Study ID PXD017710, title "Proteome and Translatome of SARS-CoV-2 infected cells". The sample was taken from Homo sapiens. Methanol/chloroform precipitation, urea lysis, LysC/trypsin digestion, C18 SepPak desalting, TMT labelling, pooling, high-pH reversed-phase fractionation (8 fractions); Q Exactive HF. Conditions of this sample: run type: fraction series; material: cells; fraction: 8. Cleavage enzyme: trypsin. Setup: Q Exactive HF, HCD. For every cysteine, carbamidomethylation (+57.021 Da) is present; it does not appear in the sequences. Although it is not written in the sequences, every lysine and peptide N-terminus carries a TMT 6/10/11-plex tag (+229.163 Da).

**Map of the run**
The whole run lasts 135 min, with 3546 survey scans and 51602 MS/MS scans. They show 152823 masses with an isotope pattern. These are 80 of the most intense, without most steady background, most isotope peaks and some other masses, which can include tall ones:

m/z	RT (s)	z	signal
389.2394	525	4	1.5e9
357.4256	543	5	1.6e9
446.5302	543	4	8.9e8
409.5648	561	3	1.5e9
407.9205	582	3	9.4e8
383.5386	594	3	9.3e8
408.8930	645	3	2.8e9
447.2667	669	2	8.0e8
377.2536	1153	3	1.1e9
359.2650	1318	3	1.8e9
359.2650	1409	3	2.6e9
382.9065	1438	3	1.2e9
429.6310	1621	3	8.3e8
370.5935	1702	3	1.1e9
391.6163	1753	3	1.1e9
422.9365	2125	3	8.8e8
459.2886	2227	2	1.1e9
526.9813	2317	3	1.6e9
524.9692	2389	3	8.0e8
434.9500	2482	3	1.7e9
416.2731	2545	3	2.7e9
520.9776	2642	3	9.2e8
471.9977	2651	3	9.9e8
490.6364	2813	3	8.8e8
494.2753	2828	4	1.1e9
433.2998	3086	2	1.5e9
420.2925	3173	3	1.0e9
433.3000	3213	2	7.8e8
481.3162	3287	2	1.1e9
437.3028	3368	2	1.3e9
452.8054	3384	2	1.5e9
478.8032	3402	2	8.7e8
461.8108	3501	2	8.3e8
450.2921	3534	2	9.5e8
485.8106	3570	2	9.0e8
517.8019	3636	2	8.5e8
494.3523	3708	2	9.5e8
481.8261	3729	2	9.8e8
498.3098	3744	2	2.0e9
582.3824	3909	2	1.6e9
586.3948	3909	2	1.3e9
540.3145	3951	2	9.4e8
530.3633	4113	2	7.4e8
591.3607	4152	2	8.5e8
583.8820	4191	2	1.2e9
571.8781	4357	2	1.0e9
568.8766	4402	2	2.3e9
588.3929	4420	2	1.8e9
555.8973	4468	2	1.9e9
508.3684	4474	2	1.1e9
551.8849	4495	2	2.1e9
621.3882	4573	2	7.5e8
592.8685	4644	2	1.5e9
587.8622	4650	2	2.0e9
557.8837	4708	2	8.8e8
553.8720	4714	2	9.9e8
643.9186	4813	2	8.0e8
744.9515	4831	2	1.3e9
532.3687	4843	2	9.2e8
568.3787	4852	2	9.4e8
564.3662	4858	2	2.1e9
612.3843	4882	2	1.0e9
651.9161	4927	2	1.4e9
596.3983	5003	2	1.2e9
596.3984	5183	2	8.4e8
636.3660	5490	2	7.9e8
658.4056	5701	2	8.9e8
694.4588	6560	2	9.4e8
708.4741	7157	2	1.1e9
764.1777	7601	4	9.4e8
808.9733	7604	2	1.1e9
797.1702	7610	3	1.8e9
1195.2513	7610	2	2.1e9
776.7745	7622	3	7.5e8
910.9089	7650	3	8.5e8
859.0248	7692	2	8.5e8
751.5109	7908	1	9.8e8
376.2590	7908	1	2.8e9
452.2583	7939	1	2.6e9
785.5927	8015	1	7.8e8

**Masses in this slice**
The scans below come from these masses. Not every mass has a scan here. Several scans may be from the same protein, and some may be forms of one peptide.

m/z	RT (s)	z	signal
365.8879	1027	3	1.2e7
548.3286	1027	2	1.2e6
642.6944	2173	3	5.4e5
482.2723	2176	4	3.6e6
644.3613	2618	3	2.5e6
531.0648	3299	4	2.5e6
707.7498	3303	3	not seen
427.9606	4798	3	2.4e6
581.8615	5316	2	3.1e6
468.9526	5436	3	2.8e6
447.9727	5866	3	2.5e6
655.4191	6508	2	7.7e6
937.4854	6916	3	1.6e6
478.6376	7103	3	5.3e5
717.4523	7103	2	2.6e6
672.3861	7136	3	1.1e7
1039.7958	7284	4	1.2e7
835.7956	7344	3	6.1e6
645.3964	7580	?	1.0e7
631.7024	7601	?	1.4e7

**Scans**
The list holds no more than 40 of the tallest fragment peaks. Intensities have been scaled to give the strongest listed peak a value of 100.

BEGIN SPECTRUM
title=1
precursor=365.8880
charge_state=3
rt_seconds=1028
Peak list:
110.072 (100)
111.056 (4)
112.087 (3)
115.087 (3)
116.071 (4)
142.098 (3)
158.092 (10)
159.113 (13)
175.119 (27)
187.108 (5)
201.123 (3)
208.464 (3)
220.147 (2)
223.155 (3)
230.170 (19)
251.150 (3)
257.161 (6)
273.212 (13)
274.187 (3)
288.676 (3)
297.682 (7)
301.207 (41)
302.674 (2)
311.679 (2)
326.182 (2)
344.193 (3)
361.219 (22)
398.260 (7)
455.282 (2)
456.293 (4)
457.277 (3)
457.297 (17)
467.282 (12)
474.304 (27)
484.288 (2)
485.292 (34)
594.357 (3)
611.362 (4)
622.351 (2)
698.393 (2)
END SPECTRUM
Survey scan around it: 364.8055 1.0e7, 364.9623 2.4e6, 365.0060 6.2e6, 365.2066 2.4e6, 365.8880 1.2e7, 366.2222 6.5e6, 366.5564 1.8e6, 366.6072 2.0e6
Leading candidate: APSHLSVR, probability 99%
Matched peaks: 110.07 = immonium H; 112.09 = immonium R-NH3; 158.09 = y1-NH3+; 159.11 = int(SV-CO); 175.12 = y1+; 187.11 = int(SV); 201.12 = int(LS); 223.16 = int(HL-CO); 230.17 = cleaved tag; 251.15 = int(HL); 257.16 = y2-NH3+; 273.21 = a1+; 274.19 = y2+; 301.21 = b1+; 302.67 = b4-H2O++; 311.68 = b4++; 344.19 = y3-NH3+; 361.22 = y3+; 398.26 = b2+; 456.29 = y4-H2O+; 457.28 = y4-NH3+; 457.30 = a3+; 467.28 = b3-H2O+; 474.30 = y4+; 485.29 = b3+; 594.36 = a4+; 611.36 = y5+; 622.35 = b4+; 698.39 = y6+

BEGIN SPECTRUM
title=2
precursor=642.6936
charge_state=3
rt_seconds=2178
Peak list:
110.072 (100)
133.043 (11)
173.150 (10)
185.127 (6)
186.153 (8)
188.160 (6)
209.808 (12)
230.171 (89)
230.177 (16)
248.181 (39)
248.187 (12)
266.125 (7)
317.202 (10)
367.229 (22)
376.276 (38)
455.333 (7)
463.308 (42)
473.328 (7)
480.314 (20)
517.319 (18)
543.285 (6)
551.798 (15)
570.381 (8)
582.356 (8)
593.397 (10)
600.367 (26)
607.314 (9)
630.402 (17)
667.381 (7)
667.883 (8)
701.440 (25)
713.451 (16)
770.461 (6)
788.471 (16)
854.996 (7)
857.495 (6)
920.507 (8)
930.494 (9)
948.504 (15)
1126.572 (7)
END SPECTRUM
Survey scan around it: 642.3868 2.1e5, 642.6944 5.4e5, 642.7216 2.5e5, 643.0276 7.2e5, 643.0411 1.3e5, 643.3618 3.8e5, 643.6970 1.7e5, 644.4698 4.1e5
Leading candidate: SISLASCHQLHSK, probability 99%
Matched peaks: 110.07 = immonium H; 133.04 = immonium C(cam); 185.13 = int(LA); 230.17 = cleaved tag; 266.13 = int(HQ); 317.20 = b1+; 376.28 = y1+; 463.31 = y2+; 517.32 = b3+; 543.29 = b8++; 582.36 = y3-H2O+; 600.37 = y3+; 607.31 = b9++; 630.40 = b4+; 701.44 = b5+; 713.45 = y4+; 770.46 = b6-H2O+; 788.47 = b6+; 920.51 = a7+; 930.49 = b7-H2O+; 948.50 = b7+

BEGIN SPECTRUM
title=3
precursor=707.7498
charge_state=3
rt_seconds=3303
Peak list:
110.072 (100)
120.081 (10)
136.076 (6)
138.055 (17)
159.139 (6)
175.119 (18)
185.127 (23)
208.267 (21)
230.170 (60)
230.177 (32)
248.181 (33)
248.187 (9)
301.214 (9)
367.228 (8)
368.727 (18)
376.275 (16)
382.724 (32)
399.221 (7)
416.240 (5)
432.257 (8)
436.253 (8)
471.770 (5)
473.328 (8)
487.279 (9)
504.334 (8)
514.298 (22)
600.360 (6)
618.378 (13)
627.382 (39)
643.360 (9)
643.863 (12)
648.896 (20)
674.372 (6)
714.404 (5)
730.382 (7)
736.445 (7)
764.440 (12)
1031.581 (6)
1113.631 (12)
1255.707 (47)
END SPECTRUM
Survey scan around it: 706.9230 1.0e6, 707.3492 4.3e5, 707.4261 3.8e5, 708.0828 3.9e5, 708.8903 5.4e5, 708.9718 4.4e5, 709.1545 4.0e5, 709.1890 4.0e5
Leading candidate: HFIHVLQTGQINQK, probability 99%
Matched peaks: 110.07 = immonium H; 120.08 = immonium F; 230.17 = cleaved tag; 367.23 = b1+; 376.28 = y1+; 382.72 = b4++; 432.26 = b5++; 504.33 = y2+; 514.30 = b2+; 618.38 = y3+; 627.38 = b3+; 736.45 = a4+; 764.44 = b4+

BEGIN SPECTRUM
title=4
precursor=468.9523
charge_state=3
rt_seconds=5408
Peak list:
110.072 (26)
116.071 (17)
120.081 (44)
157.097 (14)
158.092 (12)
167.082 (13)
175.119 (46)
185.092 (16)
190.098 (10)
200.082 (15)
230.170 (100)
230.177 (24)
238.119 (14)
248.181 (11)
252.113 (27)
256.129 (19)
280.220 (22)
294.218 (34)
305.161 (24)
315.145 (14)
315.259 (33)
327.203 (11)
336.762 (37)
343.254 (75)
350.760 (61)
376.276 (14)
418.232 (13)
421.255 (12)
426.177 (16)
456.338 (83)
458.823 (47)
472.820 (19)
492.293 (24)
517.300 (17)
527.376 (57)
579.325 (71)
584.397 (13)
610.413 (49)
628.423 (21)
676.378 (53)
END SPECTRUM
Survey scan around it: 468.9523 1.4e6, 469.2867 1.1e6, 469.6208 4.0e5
Leading candidate: ILATTPSAVFR, probability 99%
Matched peaks: 120.08 = immonium F; 157.10 = int(PS-CO); 158.09 = y1-NH3+; 167.08 = int(PS-H2O); 175.12 = y1+; 185.09 = int(PS); 230.17 = cleaved tag; 238.12 = int(PSA-H2O); 256.13 = int(PSA); 305.16 = y2-NH3+; 315.26 = a1+; 343.25 = b1+; 421.26 = y3+; 456.34 = b2+; 492.29 = y4+; 527.38 = b3+; 579.33 = y5+; 610.41 = b4-H2O+; 628.42 = b4+; 676.38 = y6+

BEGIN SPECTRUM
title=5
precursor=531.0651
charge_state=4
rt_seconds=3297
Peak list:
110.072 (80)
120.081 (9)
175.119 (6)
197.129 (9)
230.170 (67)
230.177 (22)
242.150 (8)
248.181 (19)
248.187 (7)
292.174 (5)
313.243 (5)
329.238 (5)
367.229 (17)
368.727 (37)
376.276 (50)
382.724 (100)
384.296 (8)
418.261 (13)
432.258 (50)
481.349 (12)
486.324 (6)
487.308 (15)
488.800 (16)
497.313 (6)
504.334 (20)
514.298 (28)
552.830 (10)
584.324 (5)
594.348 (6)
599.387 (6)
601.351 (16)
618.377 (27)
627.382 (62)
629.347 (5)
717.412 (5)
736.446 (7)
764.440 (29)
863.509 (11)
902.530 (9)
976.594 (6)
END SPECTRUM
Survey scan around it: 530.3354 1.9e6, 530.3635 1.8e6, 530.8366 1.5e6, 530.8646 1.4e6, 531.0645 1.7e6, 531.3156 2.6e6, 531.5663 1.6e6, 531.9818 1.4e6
The same neutral mass as scan 3, at another charge and at about the same time. Shared peaks include that scan's b2+, b3+, b4+, b4++, b5++, y1+, y2+ and y3+.
Leading candidate: HFIHVLQTGQINQK, probability 99%
Matched peaks: 110.07 = immonium H; 120.08 = immonium F; 230.17 = cleaved tag; 242.15 = int(LQ); 367.23 = b1+; 376.28 = y1+; 382.72 = b4++; 432.26 = b5++; 486.32 = y2-H2O+; 487.31 = y2-NH3+; 488.80 = b6++; 504.33 = y2+; 514.30 = b2+; 552.83 = b7++; 594.35 = b8-H2O++; 599.39 = a3+; 601.35 = y3-NH3+; 618.38 = y3+; 627.38 = b3+; 736.45 = a4+; 764.44 = b4+; 863.51 = b5+; 976.59 = b6+

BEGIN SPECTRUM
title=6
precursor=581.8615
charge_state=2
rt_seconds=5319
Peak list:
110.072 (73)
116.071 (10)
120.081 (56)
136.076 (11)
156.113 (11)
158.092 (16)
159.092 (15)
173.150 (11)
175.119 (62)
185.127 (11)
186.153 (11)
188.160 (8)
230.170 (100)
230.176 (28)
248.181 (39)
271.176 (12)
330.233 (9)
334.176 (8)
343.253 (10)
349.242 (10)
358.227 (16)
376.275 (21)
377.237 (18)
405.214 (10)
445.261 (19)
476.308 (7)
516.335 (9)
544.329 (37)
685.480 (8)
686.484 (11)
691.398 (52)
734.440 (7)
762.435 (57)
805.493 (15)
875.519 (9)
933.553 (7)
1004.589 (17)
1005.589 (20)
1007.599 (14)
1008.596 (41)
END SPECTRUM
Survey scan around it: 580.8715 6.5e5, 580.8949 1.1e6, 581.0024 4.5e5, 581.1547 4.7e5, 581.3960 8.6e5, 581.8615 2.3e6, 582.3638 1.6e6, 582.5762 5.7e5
Leading candidate: QSVFAILR, probability 99%
Matched peaks: 120.08 = immonium F; 158.09 = y1-NH3+; 175.12 = y1+; 185.13 = int(AI); 230.17 = cleaved tag; 271.18 = y2-NH3+; 330.23 = a1+; 334.18 = int(SVF); 358.23 = b1+; 405.21 = int(SVFA); 445.26 = b2+; 516.34 = a3+; 544.33 = b3+; 691.40 = b4+; 734.44 = a5+; 762.44 = b5+; 805.49 = y7+; 875.52 = b6+

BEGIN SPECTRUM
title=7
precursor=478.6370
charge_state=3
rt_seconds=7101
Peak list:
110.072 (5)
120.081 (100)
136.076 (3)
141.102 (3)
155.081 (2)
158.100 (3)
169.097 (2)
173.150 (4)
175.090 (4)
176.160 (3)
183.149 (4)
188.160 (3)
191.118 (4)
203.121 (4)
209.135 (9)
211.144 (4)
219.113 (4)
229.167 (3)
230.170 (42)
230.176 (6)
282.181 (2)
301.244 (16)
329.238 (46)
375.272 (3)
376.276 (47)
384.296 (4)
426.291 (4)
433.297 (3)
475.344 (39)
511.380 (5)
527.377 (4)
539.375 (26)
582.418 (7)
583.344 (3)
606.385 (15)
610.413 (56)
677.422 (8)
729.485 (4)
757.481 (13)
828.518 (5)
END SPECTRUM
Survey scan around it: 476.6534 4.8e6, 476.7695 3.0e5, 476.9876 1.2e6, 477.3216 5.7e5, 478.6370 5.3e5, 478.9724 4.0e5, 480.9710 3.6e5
Leading candidate: VPLAFAMVK, probability 99%
Matched peaks: 120.08 = immonium F; 183.15 = int(PL-CO); 191.12 = int(AF-CO); 211.14 = int(PL); 219.11 = int(AF); 230.17 = cleaved tag; 282.18 = int(PLA); 301.24 = a1+; 329.24 = b1+; 376.28 = y1+; 426.29 = b2+; 475.34 = y2+; 511.38 = a3+; 539.38 = b3+; 582.42 = a4+; 606.39 = y3+; 610.41 = b4+; 677.42 = y4+; 729.49 = a5+; 757.48 = b5+; 828.52 = b6+

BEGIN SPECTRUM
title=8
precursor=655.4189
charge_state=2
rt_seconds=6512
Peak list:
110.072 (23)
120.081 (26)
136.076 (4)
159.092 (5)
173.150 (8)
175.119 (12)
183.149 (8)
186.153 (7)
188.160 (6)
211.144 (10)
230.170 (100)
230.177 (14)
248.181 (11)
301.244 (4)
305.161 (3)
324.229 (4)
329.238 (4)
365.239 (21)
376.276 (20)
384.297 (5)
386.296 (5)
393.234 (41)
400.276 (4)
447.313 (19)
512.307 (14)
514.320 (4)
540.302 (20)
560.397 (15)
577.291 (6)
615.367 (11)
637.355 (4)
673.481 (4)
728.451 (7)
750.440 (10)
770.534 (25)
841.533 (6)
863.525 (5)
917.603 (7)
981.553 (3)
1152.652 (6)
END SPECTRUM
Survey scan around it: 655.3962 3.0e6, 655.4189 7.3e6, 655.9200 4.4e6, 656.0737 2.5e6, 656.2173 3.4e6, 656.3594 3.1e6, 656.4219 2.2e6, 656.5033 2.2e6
Leading candidate: YFPLLAK, probability 99%
Matched peaks: 120.08 = immonium F; 136.08 = immonium Y; 183.15 = int(PL-CO); 211.14 = int(PL); 230.17 = cleaved tag; 324.23 = int(PLL); 365.24 = a1+; 376.28 = y1+; 393.23 = b1+; 447.31 = y2+; 512.31 = a2+; 540.30 = b2+; 560.40 = y3+; 637.36 = b3+; 673.48 = y4+; 750.44 = b4+; 770.53 = y5+; 863.53 = b5+; 917.60 = y6+

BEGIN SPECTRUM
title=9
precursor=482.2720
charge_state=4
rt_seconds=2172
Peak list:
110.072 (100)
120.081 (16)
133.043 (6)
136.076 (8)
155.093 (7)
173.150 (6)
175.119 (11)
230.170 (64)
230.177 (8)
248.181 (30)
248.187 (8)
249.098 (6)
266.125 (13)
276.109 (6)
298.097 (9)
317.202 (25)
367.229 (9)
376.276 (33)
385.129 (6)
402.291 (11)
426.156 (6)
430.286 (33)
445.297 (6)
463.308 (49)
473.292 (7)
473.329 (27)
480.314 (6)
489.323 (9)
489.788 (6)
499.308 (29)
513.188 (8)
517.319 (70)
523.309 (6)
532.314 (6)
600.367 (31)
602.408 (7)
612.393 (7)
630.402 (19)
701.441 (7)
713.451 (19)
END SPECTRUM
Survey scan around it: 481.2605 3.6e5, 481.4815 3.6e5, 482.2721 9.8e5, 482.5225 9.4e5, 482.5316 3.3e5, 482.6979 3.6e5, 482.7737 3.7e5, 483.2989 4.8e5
The same neutral mass as scan 2, in a different charge state and at about the same time. The peaks in common include scan 2's b1+, b3+, b4+, b5+, y1+, y2+, y3+ and y4+.
Leading candidate: SISLASCHQLHSK, probability 99%
Matched peaks: 110.07 = immonium H; 133.04 = immonium C(cam); 230.17 = cleaved tag; 266.13 = int(HQ); 298.10 = int(CH); 317.20 = b1+; 376.28 = y1+; 385.13 = int(SCH); 402.29 = a2+; 426.16 = int(CHQ); 430.29 = b2+; 445.30 = y2-H2O+; 463.31 = y2+; 489.32 = a3+; 489.79 = y6++; 499.31 = b3-H2O+; 513.19 = int(SCHQ); 517.32 = b3+; 600.37 = y3+; 602.41 = a4+; 612.39 = b4-H2O+; 630.40 = b4+; 701.44 = b5+; 713.45 = y4+

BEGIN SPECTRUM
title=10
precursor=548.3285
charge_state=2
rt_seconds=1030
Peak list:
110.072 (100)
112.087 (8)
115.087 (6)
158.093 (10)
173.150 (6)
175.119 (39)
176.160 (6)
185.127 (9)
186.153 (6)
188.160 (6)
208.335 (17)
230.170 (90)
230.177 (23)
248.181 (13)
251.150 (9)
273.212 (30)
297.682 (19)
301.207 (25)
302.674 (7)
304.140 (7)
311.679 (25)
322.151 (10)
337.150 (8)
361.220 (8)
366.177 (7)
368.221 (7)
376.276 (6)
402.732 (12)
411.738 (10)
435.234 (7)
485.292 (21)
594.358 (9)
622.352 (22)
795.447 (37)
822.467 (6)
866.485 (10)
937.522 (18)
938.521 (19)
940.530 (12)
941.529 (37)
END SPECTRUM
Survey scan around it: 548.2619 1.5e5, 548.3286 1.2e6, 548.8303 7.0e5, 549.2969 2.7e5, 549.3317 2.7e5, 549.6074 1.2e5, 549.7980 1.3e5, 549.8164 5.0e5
Same neutral mass as scan 1, in a different charge state and at about the same time. Shared peaks include that scan's b1+, b3+, b4+, b4++, y1+ and y3+.
Leading candidate: APSHLSVR, probability 99%
Matched peaks: 110.07 = immonium H; 112.09 = immonium R-NH3; 158.09 = y1-NH3+; 175.12 = y1+; 230.17 = cleaved tag; 251.15 = int(HL); 273.21 = a1+; 301.21 = b1+; 302.67 = b4-H2O++; 304.14 = int(PSH-H2O); 311.68 = b4++; 322.15 = int(PSH); 361.22 = y3+; 368.22 = b5++; 402.73 = b6-H2O++; 411.74 = b6++; 435.23 = int(PSHL); 485.29 = b3+; 594.36 = a4+; 622.35 = b4+; 795.45 = y7+; 822.47 = b6+

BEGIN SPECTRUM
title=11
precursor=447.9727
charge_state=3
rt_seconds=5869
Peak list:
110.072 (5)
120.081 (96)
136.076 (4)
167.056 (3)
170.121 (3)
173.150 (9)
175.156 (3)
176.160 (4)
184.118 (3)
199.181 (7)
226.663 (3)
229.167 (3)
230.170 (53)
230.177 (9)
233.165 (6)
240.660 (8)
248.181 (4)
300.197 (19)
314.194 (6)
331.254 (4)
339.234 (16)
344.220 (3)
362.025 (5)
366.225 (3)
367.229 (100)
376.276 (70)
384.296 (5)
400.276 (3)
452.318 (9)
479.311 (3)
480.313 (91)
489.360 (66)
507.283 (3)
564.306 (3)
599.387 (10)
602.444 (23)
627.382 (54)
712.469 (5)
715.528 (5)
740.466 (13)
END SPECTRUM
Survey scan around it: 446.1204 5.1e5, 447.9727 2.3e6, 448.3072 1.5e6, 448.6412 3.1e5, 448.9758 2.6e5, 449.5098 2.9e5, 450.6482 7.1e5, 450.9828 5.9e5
Leading candidate: HLFLLLK, probability 99%
Matched peaks: 110.07 = immonium H; 120.08 = immonium F; 184.12 = b1++; 230.17 = cleaved tag; 240.66 = b2++; 314.19 = b3++; 339.23 = a1+; 367.23 = b1+; 376.28 = y1+; 452.32 = a2+; 480.31 = b2+; 489.36 = y2+; 599.39 = a3+; 602.44 = y3+; 627.38 = b3+; 712.47 = a4+; 715.53 = y4+; 740.47 = b4+

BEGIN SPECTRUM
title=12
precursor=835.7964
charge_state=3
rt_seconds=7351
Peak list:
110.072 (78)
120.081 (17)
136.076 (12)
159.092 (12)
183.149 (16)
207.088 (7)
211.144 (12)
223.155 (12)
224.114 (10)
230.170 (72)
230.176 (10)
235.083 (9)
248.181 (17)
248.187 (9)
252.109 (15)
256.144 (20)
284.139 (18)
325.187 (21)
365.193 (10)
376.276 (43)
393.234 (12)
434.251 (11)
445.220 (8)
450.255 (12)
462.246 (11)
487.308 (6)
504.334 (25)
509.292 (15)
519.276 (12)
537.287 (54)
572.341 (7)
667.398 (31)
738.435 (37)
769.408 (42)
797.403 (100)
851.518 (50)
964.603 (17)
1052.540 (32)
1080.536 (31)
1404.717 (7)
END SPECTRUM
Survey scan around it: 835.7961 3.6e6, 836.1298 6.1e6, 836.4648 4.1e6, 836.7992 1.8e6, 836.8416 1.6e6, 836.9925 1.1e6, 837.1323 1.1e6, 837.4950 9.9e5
Leading candidate: YGSPYPWPLNHILAYQK, probability 99%
Matched peaks: 110.07 = immonium H; 136.08 = immonium Y; 159.09 = immonium W; 183.15 = int(PL-CO); 211.14 = int(PL); 224.11 = int(NH-CO); 230.17 = cleaved tag; 252.11 = int(NH); 256.14 = int(PW-CO); 284.14 = int(PW); 325.19 = int(PLN); 365.19 = int(LNH); 376.28 = y1+; 393.23 = b1+; 450.26 = b2+; 462.25 = int(PLNH); 487.31 = y2-NH3+; 504.33 = y2+; 509.29 = a3+; 519.28 = b3-H2O+; 537.29 = b3+; 667.40 = y3+; 738.44 = y4+; 769.41 = a5+; 797.40 = b5+; 851.52 = y5+; 964.60 = y6+; 1052.54 = a7+; 1080.54 = b7+; 1404.72 = b10+

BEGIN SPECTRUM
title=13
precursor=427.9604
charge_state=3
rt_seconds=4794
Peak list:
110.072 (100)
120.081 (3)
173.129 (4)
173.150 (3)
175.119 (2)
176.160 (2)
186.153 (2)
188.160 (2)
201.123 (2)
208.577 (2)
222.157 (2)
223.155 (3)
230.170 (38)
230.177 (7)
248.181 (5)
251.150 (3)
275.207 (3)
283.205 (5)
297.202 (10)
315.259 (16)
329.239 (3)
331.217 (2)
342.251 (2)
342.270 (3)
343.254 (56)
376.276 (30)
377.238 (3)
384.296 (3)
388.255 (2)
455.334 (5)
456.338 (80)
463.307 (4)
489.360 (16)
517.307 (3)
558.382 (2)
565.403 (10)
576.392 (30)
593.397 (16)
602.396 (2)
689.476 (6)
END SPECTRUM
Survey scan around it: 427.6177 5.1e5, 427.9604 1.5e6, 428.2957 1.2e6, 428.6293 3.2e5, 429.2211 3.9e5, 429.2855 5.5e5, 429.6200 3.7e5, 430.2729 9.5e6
Leading candidate: LLHLSLK, probability 99%
Matched peaks: 110.07 = immonium H; 173.13 = int(LS-CO); 201.12 = int(LS); 223.16 = int(LH-CO); 230.17 = cleaved tag; 251.15 = int(LH); 297.20 = b3++; 315.26 = a1+; 343.25 = b1+; 376.28 = y1+; 388.26 = b5-H2O++; 456.34 = b2+; 489.36 = y2+; 558.38 = y3-H2O+; 565.40 = a3+; 576.39 = y3+; 593.40 = b3+; 689.48 = y4+

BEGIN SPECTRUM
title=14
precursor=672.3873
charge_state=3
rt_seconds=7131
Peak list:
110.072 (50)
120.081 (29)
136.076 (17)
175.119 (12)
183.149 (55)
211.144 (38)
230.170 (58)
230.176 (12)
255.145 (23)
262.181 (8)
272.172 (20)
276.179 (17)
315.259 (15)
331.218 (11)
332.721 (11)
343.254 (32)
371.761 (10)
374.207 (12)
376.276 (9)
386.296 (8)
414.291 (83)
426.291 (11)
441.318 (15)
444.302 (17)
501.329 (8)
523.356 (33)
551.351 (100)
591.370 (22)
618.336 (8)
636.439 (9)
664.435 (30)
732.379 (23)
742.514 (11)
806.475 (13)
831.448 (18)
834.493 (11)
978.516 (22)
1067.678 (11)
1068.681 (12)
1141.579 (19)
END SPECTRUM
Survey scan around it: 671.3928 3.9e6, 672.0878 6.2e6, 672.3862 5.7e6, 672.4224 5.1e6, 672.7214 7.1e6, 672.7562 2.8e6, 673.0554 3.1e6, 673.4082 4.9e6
Leading candidate: IAHIPLYFVNAQFPR, probability 99%
Matched peaks: 110.07 = immonium H; 120.08 = immonium F; 136.08 = immonium Y; 175.12 = y1+; 183.15 = int(IP-CO); 211.14 = int(IP); 230.17 = cleaved tag; 255.15 = y2-NH3+; 272.17 = y2+; 276.18 = b3++; 315.26 = a1+; 332.72 = b4++; 343.25 = b1+; 374.21 = int(PLY); 386.30 = a2+; 414.29 = b2+; 523.36 = a3+; 551.35 = b3+; 618.34 = y5+; 636.44 = a4+; 664.44 = b4+; 732.38 = y6+; 831.45 = y7+; 978.52 = y8+; 1141.58 = y9+
Likely interfering peptide: TLFVSGLPLDIKPR, charge 3, m/z 672.09; its peaks: 444.30 = b2+; 591.37 = b3+; 742.51 = y4+; 834.49 = b6+; 1067.68 = y7+

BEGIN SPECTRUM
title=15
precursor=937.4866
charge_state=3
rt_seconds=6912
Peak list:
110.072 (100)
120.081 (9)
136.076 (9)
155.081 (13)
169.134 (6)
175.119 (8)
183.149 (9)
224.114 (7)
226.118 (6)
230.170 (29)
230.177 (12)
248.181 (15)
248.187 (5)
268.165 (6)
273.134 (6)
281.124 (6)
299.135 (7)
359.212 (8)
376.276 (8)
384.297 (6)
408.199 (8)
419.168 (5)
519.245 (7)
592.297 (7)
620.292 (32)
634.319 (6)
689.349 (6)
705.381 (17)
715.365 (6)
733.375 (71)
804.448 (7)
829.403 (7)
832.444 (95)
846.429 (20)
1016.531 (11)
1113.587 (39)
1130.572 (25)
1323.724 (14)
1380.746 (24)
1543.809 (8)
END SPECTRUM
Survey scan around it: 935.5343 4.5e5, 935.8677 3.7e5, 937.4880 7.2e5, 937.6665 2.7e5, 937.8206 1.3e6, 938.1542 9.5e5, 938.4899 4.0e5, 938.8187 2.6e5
Leading candidate: ECTIVPSNHYGPIPGIPVGTMWR, probability 99%
Matched peaks: 110.07 = immonium H; 136.08 = immonium Y; 155.08 = int(GP); 175.12 = y1+; 230.17 = cleaved tag; 268.17 = int(GPI); 281.12 = int(PSN-H2O); 299.14 = int(PSN); 359.21 = b1+; 519.25 = b2+; 592.30 = a3+; 620.29 = b3+; 634.32 = b9++; 705.38 = a4+; 715.37 = b4-H2O+; 733.38 = b4+; 804.45 = a5+; 829.40 = y7-NH3+; 832.44 = b5+; 846.43 = y7+; 1016.53 = b7+; 1113.59 = y10+; 1130.57 = b8+; 1323.72 = y12+; 1380.75 = y13+; 1543.81 = y14+

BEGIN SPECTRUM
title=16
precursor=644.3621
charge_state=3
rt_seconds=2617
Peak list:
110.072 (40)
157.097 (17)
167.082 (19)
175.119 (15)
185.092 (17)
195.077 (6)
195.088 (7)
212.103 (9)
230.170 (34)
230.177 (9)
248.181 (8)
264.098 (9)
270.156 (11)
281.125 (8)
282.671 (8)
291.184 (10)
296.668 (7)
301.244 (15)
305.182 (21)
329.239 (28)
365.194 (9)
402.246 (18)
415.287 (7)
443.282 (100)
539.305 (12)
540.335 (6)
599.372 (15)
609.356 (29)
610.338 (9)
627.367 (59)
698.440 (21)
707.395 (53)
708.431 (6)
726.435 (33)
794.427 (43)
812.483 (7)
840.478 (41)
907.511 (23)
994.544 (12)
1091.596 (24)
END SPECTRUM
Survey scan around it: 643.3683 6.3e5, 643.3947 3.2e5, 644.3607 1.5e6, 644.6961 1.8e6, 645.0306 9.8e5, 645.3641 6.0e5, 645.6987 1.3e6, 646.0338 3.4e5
Leading candidate: VNPSVNPSISPAHGVAR, probability 99%
Matched peaks: 110.07 = immonium H; 157.10 = int(GV); 167.08 = int(PS-H2O); 175.12 = y1+; 185.09 = int(PS); 195.09 = int(HG); 212.10 = int(NP); 230.17 = cleaved tag; 270.16 = y5++; 301.24 = a1+; 329.24 = b1+; 365.19 = int(AHGV); 402.25 = y4+; 415.29 = a2+; 443.28 = b2+; 539.31 = y5+; 540.34 = b3+; 599.37 = a4+; 609.36 = b4-H2O+; 610.34 = y6+; 627.37 = b4+; 698.44 = a5+; 707.40 = y7+; 708.43 = b5-H2O+; 726.44 = b5+; 794.43 = y8+; 812.48 = a6+; 840.48 = b6+; 907.51 = y9+; 994.54 = y10+; 1091.60 = y11+

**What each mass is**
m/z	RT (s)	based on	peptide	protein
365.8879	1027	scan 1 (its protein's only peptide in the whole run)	APSHLSVR	NAT14 (rests on one peptide)
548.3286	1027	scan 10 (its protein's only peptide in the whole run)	APSHLSVR	NAT14 (rests on one peptide)
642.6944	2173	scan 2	SISLASCHQLHSK	UTP20
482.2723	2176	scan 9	SISLASCHQLHSK	UTP20
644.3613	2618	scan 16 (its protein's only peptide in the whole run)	VNPSVNPSISPAHGVAR	NCOA1 (rests on one peptide)
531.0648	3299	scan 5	HFIHVLQTGQINQK	UTP20
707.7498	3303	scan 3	HFIHVLQTGQINQK	UTP20
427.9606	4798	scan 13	LLHLSLK	UTP20
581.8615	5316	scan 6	QSVFAILR	UTP20
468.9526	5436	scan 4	ILATTPSAVFR	AAAS
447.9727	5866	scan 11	HLFLLLK	UTP20
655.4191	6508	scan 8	YFPLLAK	UTP20
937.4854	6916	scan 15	ECTIVPSNHYGPIPGIPVGTMWR	UHRF1
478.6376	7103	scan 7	VPLAFAMVK	UTP20
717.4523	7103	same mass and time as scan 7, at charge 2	VPLAFAMVK	UTP20
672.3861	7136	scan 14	IAHIPLYFVNAQFPR	AAAS
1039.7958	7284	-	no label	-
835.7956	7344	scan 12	YGSPYPWPLNHILAYQK	MTX2
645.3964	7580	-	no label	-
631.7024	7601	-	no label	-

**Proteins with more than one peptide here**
- Scans 2, 3, 5, 6, 7, 8, 9, 11 and 13: 7 peptides of Small subunit processome component 20 homolog (UTP20, O75691). These scans cover residues 673-680, 1215-1221, 1658-1671, 1821-1829, 2090-2096, 2158-2164 and 2531-2543 of its 2785 residues.
- Scans 4 and 14: 2 peptides of Aladin (AAAS, Q9NRG9). These scans cover residues 302-312 and 479-493 of its 546 residues.